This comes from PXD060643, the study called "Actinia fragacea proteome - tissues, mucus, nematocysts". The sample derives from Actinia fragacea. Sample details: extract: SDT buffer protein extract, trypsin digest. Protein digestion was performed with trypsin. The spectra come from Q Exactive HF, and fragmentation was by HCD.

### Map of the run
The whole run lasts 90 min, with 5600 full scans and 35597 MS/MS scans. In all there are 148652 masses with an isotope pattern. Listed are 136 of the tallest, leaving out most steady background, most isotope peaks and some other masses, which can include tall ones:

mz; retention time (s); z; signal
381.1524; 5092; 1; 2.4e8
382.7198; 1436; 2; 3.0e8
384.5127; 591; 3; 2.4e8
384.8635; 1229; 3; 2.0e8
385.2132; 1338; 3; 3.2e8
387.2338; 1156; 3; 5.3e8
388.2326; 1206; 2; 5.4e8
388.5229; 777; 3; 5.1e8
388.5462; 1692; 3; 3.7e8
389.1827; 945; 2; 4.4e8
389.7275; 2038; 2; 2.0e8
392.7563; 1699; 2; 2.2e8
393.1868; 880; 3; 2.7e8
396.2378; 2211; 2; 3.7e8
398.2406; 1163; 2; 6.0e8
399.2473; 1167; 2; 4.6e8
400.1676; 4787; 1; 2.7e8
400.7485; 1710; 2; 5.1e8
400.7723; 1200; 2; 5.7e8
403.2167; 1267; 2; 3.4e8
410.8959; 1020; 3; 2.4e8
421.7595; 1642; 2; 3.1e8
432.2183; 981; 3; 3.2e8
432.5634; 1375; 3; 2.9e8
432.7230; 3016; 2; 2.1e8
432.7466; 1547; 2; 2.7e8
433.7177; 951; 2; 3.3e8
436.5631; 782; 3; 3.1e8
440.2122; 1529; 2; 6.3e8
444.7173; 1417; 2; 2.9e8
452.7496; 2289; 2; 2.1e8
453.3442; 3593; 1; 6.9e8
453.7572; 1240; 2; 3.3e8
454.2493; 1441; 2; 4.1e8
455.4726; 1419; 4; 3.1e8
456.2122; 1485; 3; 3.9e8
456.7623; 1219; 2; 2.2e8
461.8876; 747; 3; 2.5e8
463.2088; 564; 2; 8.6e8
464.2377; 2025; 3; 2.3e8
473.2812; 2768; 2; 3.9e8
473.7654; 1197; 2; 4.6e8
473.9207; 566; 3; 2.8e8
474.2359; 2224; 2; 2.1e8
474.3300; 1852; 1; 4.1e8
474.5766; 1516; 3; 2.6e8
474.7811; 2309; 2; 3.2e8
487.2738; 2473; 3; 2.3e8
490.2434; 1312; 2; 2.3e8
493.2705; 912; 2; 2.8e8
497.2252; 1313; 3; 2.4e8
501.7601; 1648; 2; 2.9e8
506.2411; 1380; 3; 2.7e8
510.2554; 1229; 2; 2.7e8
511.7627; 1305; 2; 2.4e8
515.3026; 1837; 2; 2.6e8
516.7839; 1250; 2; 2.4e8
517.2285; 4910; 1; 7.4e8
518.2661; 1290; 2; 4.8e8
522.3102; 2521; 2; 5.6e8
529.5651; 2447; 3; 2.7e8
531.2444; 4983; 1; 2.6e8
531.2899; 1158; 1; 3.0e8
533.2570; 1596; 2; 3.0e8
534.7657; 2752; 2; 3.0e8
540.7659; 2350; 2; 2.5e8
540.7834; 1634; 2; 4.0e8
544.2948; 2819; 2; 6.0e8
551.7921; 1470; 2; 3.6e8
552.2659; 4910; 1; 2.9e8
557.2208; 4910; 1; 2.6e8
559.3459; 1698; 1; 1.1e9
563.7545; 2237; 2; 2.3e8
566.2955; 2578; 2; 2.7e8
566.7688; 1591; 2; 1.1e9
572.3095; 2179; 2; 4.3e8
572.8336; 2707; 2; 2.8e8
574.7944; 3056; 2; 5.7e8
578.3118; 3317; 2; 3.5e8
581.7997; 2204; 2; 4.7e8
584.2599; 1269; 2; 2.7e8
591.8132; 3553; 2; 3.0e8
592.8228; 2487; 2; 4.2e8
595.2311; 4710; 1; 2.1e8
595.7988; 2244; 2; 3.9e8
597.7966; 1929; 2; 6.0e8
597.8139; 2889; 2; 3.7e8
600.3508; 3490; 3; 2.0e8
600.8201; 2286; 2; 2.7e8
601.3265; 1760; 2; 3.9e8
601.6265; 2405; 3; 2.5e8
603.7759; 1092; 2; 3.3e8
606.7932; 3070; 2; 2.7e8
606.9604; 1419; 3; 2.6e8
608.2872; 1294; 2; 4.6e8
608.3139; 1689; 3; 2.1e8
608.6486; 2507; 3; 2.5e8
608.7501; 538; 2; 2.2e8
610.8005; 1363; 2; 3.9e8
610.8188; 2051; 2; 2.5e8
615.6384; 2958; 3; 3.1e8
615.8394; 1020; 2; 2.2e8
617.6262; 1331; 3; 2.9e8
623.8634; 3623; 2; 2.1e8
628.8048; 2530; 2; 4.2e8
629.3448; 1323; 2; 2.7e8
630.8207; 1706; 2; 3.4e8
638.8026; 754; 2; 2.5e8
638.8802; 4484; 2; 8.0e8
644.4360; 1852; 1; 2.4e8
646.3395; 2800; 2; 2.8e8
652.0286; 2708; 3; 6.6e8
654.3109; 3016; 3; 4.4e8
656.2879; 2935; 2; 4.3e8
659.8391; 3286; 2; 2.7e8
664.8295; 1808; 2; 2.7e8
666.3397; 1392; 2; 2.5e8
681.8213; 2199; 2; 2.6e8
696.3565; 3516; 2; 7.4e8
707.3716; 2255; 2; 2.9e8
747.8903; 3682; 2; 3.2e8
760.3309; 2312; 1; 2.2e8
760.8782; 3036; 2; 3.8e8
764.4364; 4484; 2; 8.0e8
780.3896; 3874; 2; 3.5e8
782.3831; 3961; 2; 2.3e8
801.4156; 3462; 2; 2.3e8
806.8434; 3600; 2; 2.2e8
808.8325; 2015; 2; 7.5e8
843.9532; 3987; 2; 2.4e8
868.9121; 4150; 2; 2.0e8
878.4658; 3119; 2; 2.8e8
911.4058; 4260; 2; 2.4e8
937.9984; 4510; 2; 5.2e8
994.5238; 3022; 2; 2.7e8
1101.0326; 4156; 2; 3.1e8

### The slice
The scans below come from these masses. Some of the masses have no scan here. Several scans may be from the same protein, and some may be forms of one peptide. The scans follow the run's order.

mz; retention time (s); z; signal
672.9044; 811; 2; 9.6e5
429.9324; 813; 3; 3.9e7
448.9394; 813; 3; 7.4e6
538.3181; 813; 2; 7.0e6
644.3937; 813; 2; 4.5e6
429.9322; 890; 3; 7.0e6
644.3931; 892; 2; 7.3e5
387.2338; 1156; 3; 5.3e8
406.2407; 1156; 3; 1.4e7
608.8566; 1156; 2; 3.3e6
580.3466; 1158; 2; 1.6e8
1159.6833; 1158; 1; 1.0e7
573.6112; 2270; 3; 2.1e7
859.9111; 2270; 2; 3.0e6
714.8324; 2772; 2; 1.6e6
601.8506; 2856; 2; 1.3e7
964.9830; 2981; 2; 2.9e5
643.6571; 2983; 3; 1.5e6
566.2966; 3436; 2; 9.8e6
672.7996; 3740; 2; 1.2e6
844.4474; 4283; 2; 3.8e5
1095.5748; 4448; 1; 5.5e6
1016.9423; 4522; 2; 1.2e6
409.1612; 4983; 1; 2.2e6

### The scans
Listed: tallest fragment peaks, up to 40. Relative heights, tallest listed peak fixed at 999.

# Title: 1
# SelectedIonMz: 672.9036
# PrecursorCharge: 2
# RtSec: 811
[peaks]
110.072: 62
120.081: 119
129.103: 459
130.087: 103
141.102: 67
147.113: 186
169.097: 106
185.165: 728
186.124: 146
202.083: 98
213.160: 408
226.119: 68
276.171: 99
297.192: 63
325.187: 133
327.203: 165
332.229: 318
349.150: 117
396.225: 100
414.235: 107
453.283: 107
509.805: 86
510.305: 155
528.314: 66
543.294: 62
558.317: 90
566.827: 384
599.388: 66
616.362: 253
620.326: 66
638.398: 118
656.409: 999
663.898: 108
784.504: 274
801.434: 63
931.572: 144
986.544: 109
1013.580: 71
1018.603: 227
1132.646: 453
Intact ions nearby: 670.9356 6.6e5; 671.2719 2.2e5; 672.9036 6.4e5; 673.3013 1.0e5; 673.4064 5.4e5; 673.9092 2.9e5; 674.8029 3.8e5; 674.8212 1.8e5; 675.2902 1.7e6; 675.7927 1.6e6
Peptide: IVNSFKPGAVK(cam)K (confidence 0.90)
Protein: Myophilin-like isoform X1 (LOC116302598, A0A6P8IMJ4, Actinia tenebrosa)
Fragment assignments:
y_6 656.409
a_2 185.165
y_1-H2O 129.103
y_10 1132.646
b_2 213.160
y_10^2 566.827
y_2 332.229
y_7 784.504
y_11^2 616.362
y_9 1018.603
y_1 147.113
b_3 327.203
internal PGAVK(cam) 510.305
y_8 931.572
internal PGAV 325.187
immonium F 120.081
internal NSF 349.150
precursor-H2O^2 663.898
b_4 414.235
y_1-NH3 130.087
b_4-H2O 396.225
internal FK 276.171
internal NS 202.083
y_10-NH3^2 558.317
y_9^2 509.805
b_10 1013.580
internal PGA 226.119
b_5-H2O 543.294

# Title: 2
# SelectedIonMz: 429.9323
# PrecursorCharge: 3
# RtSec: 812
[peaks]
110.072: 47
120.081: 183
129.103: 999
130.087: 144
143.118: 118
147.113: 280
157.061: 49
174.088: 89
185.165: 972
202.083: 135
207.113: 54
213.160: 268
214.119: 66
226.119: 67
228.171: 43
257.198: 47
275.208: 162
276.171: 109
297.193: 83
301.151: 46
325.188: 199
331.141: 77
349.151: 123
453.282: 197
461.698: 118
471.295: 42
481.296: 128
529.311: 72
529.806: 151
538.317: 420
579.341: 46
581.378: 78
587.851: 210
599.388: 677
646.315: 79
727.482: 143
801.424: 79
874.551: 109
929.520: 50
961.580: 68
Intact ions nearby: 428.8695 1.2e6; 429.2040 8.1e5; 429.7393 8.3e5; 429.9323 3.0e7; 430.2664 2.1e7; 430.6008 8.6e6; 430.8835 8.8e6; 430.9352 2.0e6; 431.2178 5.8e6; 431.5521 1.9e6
Against scan 1, the neutral mass is about 57.02 Da lighter. Recurring here: scan 1's b_2 and y_1. Moved by the same mass: that scan's y_2 to 275.208, y_6 to 599.388, y_7 to 727.482, y_8 to 874.551, y_9 to 961.580.
Peptide: IVNSFKPGAVKK (confidence 0.99)
Protein: Myophilin-like isoform X1 (LOC116302598, A0A6P8IMJ4, Actinia tenebrosa)
Fragment assignments:
y_1-H2O 129.103
a_2 185.165
y_6 599.388
y_10^2 538.317
y_1 147.113
b_2 213.160
y_11^2 587.851
internal PGAV 325.188
internal PGAVK 453.282
immonium F 120.081
y_2 275.208
y_10-NH3^2 529.806
y_1-NH3 130.087
y_7 727.482
internal NS 202.083
y_9^2 481.296
internal NSF 349.151
y_8 874.551
internal FK 276.171
internal NS-CO 174.088
internal NSF-H2O 331.141
y_10-H2O^2 529.311
y_9 961.580
internal PGA 226.119
internal VN 214.119
y_2-H2O 257.198
y_11-NH3^2 579.341
internal VNS 301.151
internal VK 228.171

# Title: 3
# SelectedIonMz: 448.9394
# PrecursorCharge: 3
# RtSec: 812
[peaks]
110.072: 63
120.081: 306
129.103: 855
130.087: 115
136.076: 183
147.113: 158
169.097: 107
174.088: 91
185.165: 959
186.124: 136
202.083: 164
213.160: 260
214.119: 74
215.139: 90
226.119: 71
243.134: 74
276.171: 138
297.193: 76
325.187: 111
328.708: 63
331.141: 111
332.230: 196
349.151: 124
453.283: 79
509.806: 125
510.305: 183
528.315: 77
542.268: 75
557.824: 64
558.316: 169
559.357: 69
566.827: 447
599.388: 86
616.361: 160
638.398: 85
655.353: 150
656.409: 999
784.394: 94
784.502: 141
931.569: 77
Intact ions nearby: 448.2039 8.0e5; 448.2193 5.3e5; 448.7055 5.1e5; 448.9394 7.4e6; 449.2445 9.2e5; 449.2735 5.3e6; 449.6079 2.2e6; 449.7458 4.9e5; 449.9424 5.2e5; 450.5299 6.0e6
The same neutral mass as scan 1, at another charge and at about the same time. The peaks in common include that scan's y_1, y_2, y_6, y_7, y_8, y_9^2, y_10^2 and y_11^2.
Peptide: IVNSFKPGAVK(cam)K (confidence 0.90)
Protein: Myophilin-like isoform X1 (LOC116302598, A0A6P8IMJ4, Actinia tenebrosa)
Fragment assignments:
y_6 656.409
a_2 185.165
y_1-H2O 129.103
y_10^2 566.827
immonium F 120.081
b_2 213.160
y_2 332.230
internal PGAVK(cam) 510.305
y_10-NH3^2 558.316
internal NS 202.083
y_11^2 616.361
y_1 147.113
y_7 784.502
internal FK 276.171
internal VN-CO 186.124
y_9^2 509.806
internal NSF 349.151
y_1-NH3 130.087
internal PGAV 325.187
internal NSF-H2O 331.141
internal NS-CO 174.088
y_8 931.569
internal VN 214.119
internal PGA 226.119
y_5 559.357
y_10-H2O^2 557.824
y_6^2 328.708

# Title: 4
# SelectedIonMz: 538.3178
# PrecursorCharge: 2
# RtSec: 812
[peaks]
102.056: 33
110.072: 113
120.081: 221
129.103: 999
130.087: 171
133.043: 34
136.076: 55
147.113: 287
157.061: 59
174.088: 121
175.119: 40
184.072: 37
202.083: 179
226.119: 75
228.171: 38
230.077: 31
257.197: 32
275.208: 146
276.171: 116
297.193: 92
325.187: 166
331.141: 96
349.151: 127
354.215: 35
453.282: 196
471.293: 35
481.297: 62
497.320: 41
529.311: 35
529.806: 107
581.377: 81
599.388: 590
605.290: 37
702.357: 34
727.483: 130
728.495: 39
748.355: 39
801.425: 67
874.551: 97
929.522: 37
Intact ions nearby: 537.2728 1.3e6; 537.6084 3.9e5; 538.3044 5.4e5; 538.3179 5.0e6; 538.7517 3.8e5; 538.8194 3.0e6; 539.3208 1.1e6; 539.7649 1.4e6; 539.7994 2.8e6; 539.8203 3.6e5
Against scan 2, this peptide measures about 212.15 Da lighter. The two peak together, so the shorter may have broken off the longer in the ion source. Recurring here: scan 2's y_1, y_2, y_6, y_7, y_8 and y_9^2.
Peptide: NSFKPGAVKK (confidence 0.99)
Protein: Myophilin-like isoform X1 (LOC116302598, A0A6P8IMJ4, Actinia tenebrosa)
Fragment assignments:
y_1-H2O 129.103
y_6 599.388
y_1 147.113
immonium F 120.081
internal PGAVK 453.282
b_2 202.083
y_1-NH3 130.087
internal PGAV 325.187
y_2 275.208
y_7 727.483
b_3 349.151
a_2 174.088
internal FK 276.171
precursor-NH3^2 529.806
y_8 874.551
b_3-H2O 331.141
internal PGA 226.119
b_8 801.425
y_9^2 481.297
internal VK 228.171
b_9 929.522
b_2-H2O 184.072
precursor-H2O^2 529.311
internal KPGA 354.215
b_7 702.357
y_2-H2O 257.197

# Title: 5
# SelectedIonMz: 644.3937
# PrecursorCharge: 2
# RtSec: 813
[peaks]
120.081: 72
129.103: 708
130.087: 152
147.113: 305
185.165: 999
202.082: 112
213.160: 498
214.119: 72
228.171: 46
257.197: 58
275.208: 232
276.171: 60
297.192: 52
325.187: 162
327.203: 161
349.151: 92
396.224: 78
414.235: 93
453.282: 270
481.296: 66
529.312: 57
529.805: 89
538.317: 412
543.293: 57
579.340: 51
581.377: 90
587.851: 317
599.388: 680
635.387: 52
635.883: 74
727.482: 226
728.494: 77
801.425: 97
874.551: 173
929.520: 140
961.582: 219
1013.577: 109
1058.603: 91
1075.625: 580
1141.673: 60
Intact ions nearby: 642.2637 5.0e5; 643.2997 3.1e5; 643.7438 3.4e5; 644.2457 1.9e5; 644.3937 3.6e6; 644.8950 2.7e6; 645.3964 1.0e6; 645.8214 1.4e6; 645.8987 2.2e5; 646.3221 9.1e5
Same neutral mass as scan 2, at another charge and at about the same time. The peaks in common include that scan's y_2, y_6, y_7, y_8, y_9, y_9^2, y_10^2 and y_11^2.
Peptide: IVNSFKPGAVKK (confidence 0.99)
Protein: Myophilin-like isoform X1 (LOC116302598, A0A6P8IMJ4, Actinia tenebrosa)
Fragment assignments:
a_2 185.165
y_1-H2O 129.103
y_6 599.388
y_10 1075.625
b_2 213.160
y_10^2 538.317
y_11^2 587.851
y_1 147.113
internal PGAVK 453.282
y_2 275.208
y_7 727.482
y_9 961.582
y_8 874.551
internal PGAV 325.187
b_3 327.203
y_1-NH3 130.087
internal NS 202.082
b_10 1013.577
b_4 414.235
internal NSF 349.151
y_10-NH3 1058.603
y_10-NH3^2 529.805
b_4-H2O 396.224
precursor-NH3^2 635.883
internal VN 214.119
immonium F 120.081
y_9^2 481.296
internal FK 276.171
b_11 1141.673
y_2-H2O 257.197
b_5-H2O 543.293
y_10-H2O^2 529.312
precursor-H2O^2 635.387
y_11-NH3^2 579.340
internal VK 228.171

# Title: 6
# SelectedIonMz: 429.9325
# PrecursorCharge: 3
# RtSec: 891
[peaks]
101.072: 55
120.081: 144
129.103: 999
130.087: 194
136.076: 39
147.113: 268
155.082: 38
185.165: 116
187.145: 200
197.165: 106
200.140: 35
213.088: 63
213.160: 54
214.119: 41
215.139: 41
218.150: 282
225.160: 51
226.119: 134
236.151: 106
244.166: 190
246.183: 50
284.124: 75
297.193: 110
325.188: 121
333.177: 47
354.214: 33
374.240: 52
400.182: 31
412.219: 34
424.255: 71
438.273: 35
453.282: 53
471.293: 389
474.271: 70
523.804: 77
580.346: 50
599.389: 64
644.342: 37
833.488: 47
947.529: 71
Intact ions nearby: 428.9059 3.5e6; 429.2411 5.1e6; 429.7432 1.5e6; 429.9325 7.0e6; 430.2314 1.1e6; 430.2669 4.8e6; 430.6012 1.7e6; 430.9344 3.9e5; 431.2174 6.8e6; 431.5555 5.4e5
Peptide: KIVNSFKPGAVK (confidence 0.99)
Protein: Myophilin-like isoform X1 (LOC116302598, A0A6P8IMJ4, Actinia tenebrosa)
Fragment assignments:
y_1-H2O 129.103
y_5 471.293
y_1 147.113
y_1-NH3 130.087
immonium F 120.081
internal PGA 226.119
internal PGAV 325.188
y_5^2 236.151
y_10^2 523.804
precursor-NH3^3 424.255
y_9 947.529
y_9^2 474.271
y_6 599.389
y_4 374.240
b_2-NH3 225.160
y_11^2 580.346
y_2 246.183
y_8 833.488
b_4-NH3 438.273
internal KPGA 354.214

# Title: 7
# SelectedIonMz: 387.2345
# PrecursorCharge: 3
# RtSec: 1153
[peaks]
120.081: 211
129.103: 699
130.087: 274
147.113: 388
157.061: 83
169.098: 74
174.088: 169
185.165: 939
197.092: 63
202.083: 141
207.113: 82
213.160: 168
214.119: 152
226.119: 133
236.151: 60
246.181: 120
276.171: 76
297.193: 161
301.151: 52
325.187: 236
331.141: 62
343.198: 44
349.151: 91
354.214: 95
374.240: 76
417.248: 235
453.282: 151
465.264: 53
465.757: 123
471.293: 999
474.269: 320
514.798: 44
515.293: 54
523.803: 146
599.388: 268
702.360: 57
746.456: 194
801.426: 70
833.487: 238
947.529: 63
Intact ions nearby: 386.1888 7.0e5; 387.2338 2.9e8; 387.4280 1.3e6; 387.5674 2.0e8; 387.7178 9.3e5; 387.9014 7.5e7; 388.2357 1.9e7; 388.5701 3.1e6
Relative to scan 5, this peptide measures about 128.09 Da lighter. The peaks in common include that scan's b_2 and y_1. Shifted by that mass, divided by the ion's charge: scan 5's y_6 to 471.293 (y_5 here), y_7 to 599.388 (y_6 here), y_8 to 746.456 (y_7 here), y_9 to 833.487 (y_8 here), y_9^2 to 417.248 (y_8^2 here).
Peptide: IVNSFKPGAVK (confidence 0.99)
Protein: Myophilin-like isoform X1 (LOC116302598, A0A6P8IMJ4, Actinia tenebrosa)
Fragment assignments:
y_5 471.293
a_2 185.165
y_1-H2O 129.103
y_1 147.113
y_9^2 474.269
y_1-NH3 130.087
y_6 599.388
y_8 833.487
internal PGAV 325.187
y_8^2 417.248
immonium F 120.081
y_7 746.456
internal NS-CO 174.088
b_2 213.160
internal VN 214.119
y_10^2 523.803
internal NS 202.083
internal PGA 226.119
y_9-NH3^2 465.757
y_2 246.181
internal KPGA 354.214
internal NSF 349.151
internal FK 276.171
y_4 374.240
y_9 947.529
internal NSF-H2O 331.141
y_5^2 236.151
y_10-NH3^2 515.293
y_9-H2O^2 465.264
internal VNS 301.151
y_10-H2O^2 514.798

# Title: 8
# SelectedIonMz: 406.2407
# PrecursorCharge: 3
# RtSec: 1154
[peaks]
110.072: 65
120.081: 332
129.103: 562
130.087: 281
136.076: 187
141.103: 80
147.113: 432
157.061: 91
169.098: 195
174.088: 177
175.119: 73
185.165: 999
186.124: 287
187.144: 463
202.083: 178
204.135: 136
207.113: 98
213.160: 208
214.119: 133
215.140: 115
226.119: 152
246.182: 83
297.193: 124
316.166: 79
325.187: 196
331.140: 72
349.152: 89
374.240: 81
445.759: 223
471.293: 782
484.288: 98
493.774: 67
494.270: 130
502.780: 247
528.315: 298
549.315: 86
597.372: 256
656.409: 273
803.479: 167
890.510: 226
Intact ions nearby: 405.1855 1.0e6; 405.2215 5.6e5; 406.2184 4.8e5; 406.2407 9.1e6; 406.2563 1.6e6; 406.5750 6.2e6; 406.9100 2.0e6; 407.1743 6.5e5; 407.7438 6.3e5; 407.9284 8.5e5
Compared with scan 7, the neutral mass is about 57.02 Da heavier. Shared peaks include scan 7's b_2, y_1, y_2, y_4 and y_5. Moved by the same mass, divided by the ion's charge: that scan's y_6 to 656.409, y_7 to 803.479, y_8 to 890.510, y_8^2 to 445.759, y_9^2 to 502.780.
Peptide: IVNSFK(cam)PGAVK (confidence 0.75) / something unlisted (confidence 0.25)
Protein: Myophilin-like isoform X1 (LOC116302598, A0A6P8IMJ4, Actinia tenebrosa), if the peptide is right
Fragment assignments:
a_2 185.165
y_5 471.293
y_1-H2O 129.103
y_1 147.113
immonium F 120.081
internal VN-CO 186.124
y_1-NH3 130.087
y_6 656.409
y_9^2 502.780
y_8 890.510
y_8^2 445.759
b_2 213.160
internal PGAV 325.187
internal NS 202.083
internal NS-CO 174.088
y_7 803.479
internal PGA 226.119
internal VN 214.119
y_9-NH3^2 494.270
internal NSF 349.152
y_2 246.182
y_4 374.240
internal NSF-H2O 331.140
y_9-H2O^2 493.774

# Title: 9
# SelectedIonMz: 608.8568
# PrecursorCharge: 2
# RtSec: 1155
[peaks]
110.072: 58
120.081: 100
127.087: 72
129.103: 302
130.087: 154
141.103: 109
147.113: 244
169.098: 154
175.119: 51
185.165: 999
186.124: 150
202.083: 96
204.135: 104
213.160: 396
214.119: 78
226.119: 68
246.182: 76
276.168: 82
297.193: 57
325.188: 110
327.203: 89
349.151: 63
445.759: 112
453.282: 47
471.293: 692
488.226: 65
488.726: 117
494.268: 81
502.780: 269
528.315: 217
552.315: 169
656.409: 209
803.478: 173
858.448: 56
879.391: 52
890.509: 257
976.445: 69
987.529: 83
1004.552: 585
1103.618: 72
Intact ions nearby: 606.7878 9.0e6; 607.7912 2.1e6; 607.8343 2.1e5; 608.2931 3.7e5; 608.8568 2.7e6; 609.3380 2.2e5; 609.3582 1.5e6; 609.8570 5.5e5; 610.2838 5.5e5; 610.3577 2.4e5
Compared with scan 7, the neutral mass is about 57.02 Da heavier. Recurring here: that scan's b_2, y_1, y_2 and y_5. Moved by the same mass, divided by the ion's charge: scan 7's y_6 to 656.409, y_7 to 803.478, y_8 to 890.509, y_8^2 to 445.759, y_9 to 1004.552.
Peptide: IVNSFK(cam)PGAVK (confidence 0.75) / something unlisted (confidence 0.25)
Protein: Myophilin-like isoform X1 (LOC116302598, A0A6P8IMJ4, Actinia tenebrosa), if the peptide is right
Fragment assignments:
a_2 185.165
y_5 471.293
y_9 1004.552
b_2 213.160
y_1-H2O 129.103
y_9^2 502.780
y_8 890.509
y_1 147.113
y_6 656.409
y_7 803.478
y_10^2 552.315
y_1-NH3 130.087
internal VN-CO 186.124
y_8^2 445.759
internal PGAV 325.188
immonium F 120.081
internal NS 202.083
b_3 327.203
y_9-NH3 987.529
y_9-NH3^2 494.268
internal VN 214.119
y_2 246.182
y_10 1103.618
internal PGA 226.119
internal NSF 349.151

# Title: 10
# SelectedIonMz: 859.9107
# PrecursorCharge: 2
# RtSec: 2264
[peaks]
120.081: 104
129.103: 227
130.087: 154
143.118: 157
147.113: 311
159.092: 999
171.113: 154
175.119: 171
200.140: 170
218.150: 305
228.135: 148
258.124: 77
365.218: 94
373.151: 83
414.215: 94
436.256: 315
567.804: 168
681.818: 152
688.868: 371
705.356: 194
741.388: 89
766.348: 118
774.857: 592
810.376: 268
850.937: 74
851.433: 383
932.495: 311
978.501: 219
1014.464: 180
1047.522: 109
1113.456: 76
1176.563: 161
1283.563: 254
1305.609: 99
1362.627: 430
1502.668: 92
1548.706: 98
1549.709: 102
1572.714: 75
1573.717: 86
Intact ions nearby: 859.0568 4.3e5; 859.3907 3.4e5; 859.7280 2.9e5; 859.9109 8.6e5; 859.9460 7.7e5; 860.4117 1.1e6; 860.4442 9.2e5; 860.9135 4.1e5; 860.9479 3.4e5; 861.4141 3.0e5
Peptide: VAWGEEDARPGDAFAK (confidence 0.99)
Protein: Myophilin-like isoform X1 (LOC116302598, A0A6P8IMJ4, Actinia tenebrosa)
Fragment assignments:
immonium W 159.092
y_14^2 774.857
y_13 1362.627
y_4 436.256
y_9 932.495
y_1 147.113
y_2 218.150
y_15^2 810.376
b_12 1283.563
y_1-H2O 129.103
y_7 705.356
b_9 1014.464
y_2-H2O 200.140
y_11 1176.563
a_2 143.118
b_2 171.113
y_1-NH3 130.087
y_13^2 681.818
y_14-NH3^2 766.348
y_10 1047.522
immonium F 120.081
y_14 isotope 1549.709
y_12 1305.609
y_14 1548.706
y_3 365.218
b_4 414.215
b_15 isotope 1573.717
internal WGE 373.151
internal AW 258.124
b_15 1572.714

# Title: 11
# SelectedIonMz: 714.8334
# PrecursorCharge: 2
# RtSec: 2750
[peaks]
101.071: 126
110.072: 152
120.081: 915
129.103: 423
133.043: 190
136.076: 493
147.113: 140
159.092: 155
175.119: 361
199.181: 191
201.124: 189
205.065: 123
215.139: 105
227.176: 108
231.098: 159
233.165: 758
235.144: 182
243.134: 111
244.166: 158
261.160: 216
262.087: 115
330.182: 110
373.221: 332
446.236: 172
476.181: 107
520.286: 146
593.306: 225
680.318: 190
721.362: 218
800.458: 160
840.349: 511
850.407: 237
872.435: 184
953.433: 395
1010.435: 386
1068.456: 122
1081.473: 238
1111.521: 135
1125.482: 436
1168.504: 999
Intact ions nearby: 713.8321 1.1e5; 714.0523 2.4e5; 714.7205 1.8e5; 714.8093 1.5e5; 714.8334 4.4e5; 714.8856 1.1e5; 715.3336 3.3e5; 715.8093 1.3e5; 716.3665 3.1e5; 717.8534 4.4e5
Peptide: FLSAC(cam)EQFGVDR (confidence 0.99)
Protein: Myophilin-like isoform X1 (LOC116302598, A0A6P8IMJ4, Actinia tenebrosa)
Fragment assignments:
y_10 1168.504
immonium F 120.081
a_2 233.165
y_8 1010.435
y_1 175.119
y_9 1081.473
y_7 850.407
y_5 593.306
y_6 721.362
b_2 261.160
immonium C(cam) 133.043
internal LS 201.124
y_4 446.236
immonium Q 101.071
b_3-H2O 330.182

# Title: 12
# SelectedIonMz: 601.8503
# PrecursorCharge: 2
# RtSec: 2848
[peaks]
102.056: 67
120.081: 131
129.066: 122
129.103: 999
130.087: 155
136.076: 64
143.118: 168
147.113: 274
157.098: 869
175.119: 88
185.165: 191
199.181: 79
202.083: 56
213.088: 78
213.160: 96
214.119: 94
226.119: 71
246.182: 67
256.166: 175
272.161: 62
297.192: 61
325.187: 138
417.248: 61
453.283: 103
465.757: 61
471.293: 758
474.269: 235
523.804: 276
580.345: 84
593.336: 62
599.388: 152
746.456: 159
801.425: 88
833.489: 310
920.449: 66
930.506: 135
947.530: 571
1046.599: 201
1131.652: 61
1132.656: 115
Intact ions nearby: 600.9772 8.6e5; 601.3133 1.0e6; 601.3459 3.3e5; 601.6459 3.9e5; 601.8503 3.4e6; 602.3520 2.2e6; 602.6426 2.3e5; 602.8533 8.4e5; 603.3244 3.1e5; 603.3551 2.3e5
Relative to scan 7, this peptide measures about 43.00 Da heavier. Shared peaks include scan 7's y_5, y_6, y_7, y_8, y_8^2, y_9, y_9^2 and y_10^2. Shifted by that mass: scan 7's b_2 to 256.166.
Peptide: (carb)-IVNSFKPGAVK (confidence 0.85) / something unlisted (confidence 0.15)
Protein: Myophilin-like isoform X1 (LOC116302598, A0A6P8IMJ4, Actinia tenebrosa)
Fragment assignments:
a_1 129.103
b_1 157.098
y_5 471.293
y_9 947.530
y_8 833.489
y_10^2 523.804
y_1 147.113
y_9^2 474.269
y_10 1046.599
b_2 256.166
y_7 746.456
y_1-NH3 130.087
y_6 599.388
internal PGAV 325.187
y_9-NH3 930.506
immonium F 120.081
internal GA 129.066
internal VN 214.119
internal PGA 226.119
y_2 246.182
precursor-NH3^2 593.336
y_8^2 417.248
y_9-NH3^2 465.757
internal NS 202.083

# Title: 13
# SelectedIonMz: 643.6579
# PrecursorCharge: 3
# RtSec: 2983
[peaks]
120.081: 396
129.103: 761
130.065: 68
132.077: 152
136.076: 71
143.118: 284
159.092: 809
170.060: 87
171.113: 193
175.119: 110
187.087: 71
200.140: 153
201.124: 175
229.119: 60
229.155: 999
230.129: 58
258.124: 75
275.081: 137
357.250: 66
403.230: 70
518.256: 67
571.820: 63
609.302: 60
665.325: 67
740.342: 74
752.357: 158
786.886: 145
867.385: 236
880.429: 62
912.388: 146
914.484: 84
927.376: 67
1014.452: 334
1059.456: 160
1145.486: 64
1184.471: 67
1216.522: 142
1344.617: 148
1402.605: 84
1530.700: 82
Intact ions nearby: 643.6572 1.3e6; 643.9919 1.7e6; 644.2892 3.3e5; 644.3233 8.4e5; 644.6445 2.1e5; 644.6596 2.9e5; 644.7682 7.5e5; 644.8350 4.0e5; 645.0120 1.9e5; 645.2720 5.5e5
Against scan 10, the neutral mass is about 210.15 Da heavier. Recurring here: that scan's b_2. Moved by the same mass, divided by the ion's charge: that scan's y_1 to 357.250 (y_3 here), y_13^2 to 786.886 (y_15^2 here).
Peptide: VAWGEEDARPGDAFAKPL (confidence 0.90)
Protein: Myophilin-like isoform X1 (LOC116302598, A0A6P8IMJ4, Actinia tenebrosa)
Fragment assignments:
y_2 229.155
immonium W 159.092
immonium F 120.081
a_2 143.118
b_2 171.113
internal AK 200.140
y_15^2 786.886
internal AW 258.124
y_3 357.250
y_11^2 571.820
internal AW-CO 230.129

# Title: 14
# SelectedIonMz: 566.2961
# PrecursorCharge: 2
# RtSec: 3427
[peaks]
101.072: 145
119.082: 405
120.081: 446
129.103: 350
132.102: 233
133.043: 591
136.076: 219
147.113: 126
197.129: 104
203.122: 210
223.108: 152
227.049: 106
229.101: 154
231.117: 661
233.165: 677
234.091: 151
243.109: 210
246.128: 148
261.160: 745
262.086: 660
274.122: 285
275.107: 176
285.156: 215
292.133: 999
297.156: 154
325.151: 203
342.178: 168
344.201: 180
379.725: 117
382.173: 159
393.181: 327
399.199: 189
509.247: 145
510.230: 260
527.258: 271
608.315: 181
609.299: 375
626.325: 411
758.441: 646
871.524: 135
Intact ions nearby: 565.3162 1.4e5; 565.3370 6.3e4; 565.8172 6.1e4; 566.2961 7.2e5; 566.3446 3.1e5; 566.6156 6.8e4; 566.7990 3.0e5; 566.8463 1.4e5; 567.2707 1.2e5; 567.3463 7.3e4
Peptide: QNVGQVITC(cam)L (confidence 0.99)
Protein: Myophilin-like isoform X1 (LOC116302598, A0A6P8IMJ4, Actinia tenebrosa)
Fragment assignments:
y_2 292.133
immonium C(cam) 133.043
b_6 626.325
b_6-NH3 609.299
y_3 393.181
y_2-H2O 274.122
b_5 527.258
b_5-NH3 510.230
y_1 132.102
internal VGQ 285.156
b_2 243.109
b_3-NH3 325.151
b_4 399.199
b_6-H2O 608.315
b_3 342.178
b_4-NH3 382.173
a_1 101.072
b_5-H2O 509.247

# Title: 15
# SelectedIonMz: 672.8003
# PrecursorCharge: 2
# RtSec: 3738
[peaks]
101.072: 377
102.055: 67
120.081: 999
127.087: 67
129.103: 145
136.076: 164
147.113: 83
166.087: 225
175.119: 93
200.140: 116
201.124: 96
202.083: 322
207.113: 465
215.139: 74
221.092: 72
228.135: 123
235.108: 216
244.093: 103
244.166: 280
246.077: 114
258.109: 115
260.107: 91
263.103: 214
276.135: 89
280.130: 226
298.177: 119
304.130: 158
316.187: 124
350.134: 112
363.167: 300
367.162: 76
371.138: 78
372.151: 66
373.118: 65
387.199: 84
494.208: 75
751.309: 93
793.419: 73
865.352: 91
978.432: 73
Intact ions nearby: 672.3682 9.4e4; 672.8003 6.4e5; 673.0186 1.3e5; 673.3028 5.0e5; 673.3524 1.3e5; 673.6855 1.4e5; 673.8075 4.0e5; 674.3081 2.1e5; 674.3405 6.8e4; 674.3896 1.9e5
Peptide: SFQMQENISNF (confidence 0.99)
Protein: Myophilin-like isoform X1 (LOC116302598, A0A6P8IMJ4, Actinia tenebrosa)
Fragment assignments:
immonium F 120.081
a_2 207.113
immonium Q 101.072
internal SN 202.083
b_3 363.167
y_2 280.130
y_1 166.087
b_2 235.108
y_2-NH3 263.103
internal NI 228.135
internal NI-CO 200.140
internal QE 258.109
y_3-NH3 350.134
internal EN 244.093
internal IS 201.124
b_6 751.309
b_7 865.352
internal QM 260.107
internal FQ 276.135
y_3 367.162
b_4 494.208
b_8 978.432
immonium E 102.055
internal QEN 372.151

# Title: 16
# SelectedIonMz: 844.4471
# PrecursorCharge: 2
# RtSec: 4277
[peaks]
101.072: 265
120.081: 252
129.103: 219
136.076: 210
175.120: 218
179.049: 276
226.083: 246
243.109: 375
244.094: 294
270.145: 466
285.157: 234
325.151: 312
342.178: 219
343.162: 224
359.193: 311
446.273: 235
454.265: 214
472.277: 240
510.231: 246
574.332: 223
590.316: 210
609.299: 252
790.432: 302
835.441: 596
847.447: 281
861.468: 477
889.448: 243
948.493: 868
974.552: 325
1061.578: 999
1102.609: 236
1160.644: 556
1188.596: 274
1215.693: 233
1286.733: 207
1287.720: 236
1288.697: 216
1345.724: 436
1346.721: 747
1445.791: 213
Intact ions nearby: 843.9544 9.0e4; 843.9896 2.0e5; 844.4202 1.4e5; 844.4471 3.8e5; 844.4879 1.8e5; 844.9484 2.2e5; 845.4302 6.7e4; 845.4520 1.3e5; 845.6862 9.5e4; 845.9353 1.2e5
Peptide: Q(deam)NVGQVITC(cam)LQALSR (confidence 0.55) / QNVGQ(deam)VITC(cam)LQALSR (confidence 0.20) / QN(deam)VGQVITC(cam)LQALSR (confidence 0.15) / QNVGQVITC(cam)LQALSR isolated at M+1 (confidence 0.05)
Protein: Myophilin-like isoform X1 (LOC116302598, A0A6P8IMJ4, Actinia tenebrosa)
Fragment assignments, assuming the first:
y_9 1061.578
y_8 948.493
precursor-H2O^2 835.441
y_10 1160.644
y_12 1345.724
b_3-H2O 325.151
b_2 244.094
y_7 847.447
immonium Q 101.072
b_6-H2O 609.299
b_2-H2O 226.083
b_5-H2O 510.231
y_4 446.273
internal VGQ 285.157
b_3 343.162
y_5 574.332
y_1 175.120
y_11 1288.697

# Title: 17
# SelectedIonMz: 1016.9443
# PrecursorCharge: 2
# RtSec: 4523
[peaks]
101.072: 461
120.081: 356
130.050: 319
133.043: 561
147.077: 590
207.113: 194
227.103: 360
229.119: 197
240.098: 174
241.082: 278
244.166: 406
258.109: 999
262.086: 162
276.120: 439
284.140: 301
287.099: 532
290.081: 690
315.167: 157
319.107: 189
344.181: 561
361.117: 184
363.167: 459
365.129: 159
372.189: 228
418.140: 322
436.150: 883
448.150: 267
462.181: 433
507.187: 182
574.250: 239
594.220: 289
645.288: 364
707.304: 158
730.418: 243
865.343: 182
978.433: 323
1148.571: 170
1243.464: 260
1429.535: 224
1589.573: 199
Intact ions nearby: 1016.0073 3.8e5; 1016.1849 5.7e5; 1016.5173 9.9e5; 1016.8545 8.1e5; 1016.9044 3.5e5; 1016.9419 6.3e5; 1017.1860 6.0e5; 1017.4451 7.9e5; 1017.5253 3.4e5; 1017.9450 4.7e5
Peptide: SFQMQENISNFLSAC(cam)EQ (confidence 0.99)
Protein: Myophilin-like isoform X1 (LOC116302598, A0A6P8IMJ4, Actinia tenebrosa)
Fragment assignments:
y_2-H2O 258.109
y_3 436.150
internal C(cam)E 290.081
y_1 147.077
immonium C(cam) 133.043
immonium Q 101.072
b_3 363.167
y_2 276.120
immonium F 120.081
b_8 978.433
y_3-H2O 418.140
y_1-NH3 130.050
y_5 594.220
internal SAC(cam)E 448.150
a_2 207.113
internal SAC(cam) 319.107
internal AC(cam)E 361.117
y_4 507.187
internal C(cam)E-CO 262.086
y_6 707.304
internal NIS 315.167

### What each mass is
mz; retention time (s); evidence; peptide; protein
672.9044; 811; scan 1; IVNSFKPGAVK(cam)K; Myophilin-like isoform X1 (A0A6P8IMJ4)
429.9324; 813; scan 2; IVNSFKPGAVKK; Myophilin-like isoform X1 (A0A6P8IMJ4)
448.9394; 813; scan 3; IVNSFKPGAVK(cam)K; Myophilin-like isoform X1 (A0A6P8IMJ4)
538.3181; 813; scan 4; NSFKPGAVKK; Myophilin-like isoform X1 (A0A6P8IMJ4)
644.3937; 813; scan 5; IVNSFKPGAVKK; Myophilin-like isoform X1 (A0A6P8IMJ4)
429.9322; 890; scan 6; KIVNSFKPGAVK; Myophilin-like isoform X1 (A0A6P8IMJ4)
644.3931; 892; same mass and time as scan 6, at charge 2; KIVNSFKPGAVK; Myophilin-like isoform X1 (A0A6P8IMJ4)
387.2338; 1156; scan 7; IVNSFKPGAVK; Myophilin-like isoform X1 (A0A6P8IMJ4)
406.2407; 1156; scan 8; IVNSFK(cam)PGAVK (uncertain); Myophilin-like isoform X1 (A0A6P8IMJ4), if the peptide is right
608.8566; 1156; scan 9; IVNSFK(cam)PGAVK (uncertain); Myophilin-like isoform X1 (A0A6P8IMJ4), if the peptide is right
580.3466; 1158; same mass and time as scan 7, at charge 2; IVNSFKPGAVK; Myophilin-like isoform X1 (A0A6P8IMJ4)
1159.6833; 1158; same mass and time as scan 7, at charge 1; IVNSFKPGAVK; Myophilin-like isoform X1 (A0A6P8IMJ4)
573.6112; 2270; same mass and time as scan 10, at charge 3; VAWGEEDARPGDAFAK; Myophilin-like isoform X1 (A0A6P8IMJ4)
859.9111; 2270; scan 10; VAWGEEDARPGDAFAK; Myophilin-like isoform X1 (A0A6P8IMJ4)
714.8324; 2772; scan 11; FLSAC(cam)EQFGVDR; Myophilin-like isoform X1 (A0A6P8IMJ4)
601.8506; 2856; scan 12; (carb)-IVNSFKPGAVK; Myophilin-like isoform X1 (A0A6P8IMJ4)
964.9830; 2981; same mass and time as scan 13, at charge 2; VAWGEEDARPGDAFAKPL; Myophilin-like isoform X1 (A0A6P8IMJ4)
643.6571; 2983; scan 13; VAWGEEDARPGDAFAKPL; Myophilin-like isoform X1 (A0A6P8IMJ4)
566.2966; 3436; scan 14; QNVGQVITC(cam)L; Myophilin-like isoform X1 (A0A6P8IMJ4)
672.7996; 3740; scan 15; SFQMQENISNF; Myophilin-like isoform X1 (A0A6P8IMJ4)
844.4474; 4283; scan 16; Q(deam)NVGQVITC(cam)LQALSR (modification uncertain); Myophilin-like isoform X1 (A0A6P8IMJ4)
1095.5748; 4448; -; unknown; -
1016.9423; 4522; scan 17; SFQMQENISNFLSAC(cam)EQ; Myophilin-like isoform X1 (A0A6P8IMJ4)
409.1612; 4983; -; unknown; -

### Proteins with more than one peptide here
- Scans 1, 2, 3, 4, 5, 6, 7, 10, 11, 12, 13, 14, 15, 16 and 17: 11 peptides of Myophilin-like isoform X1 (LOC116302598, A0A6P8IMJ4, Actinia tenebrosa). These scans cover residues 42-59, 67-79, 86-107 and 120-134 of its 171 residues. Scans 8 and 9 may belong here too.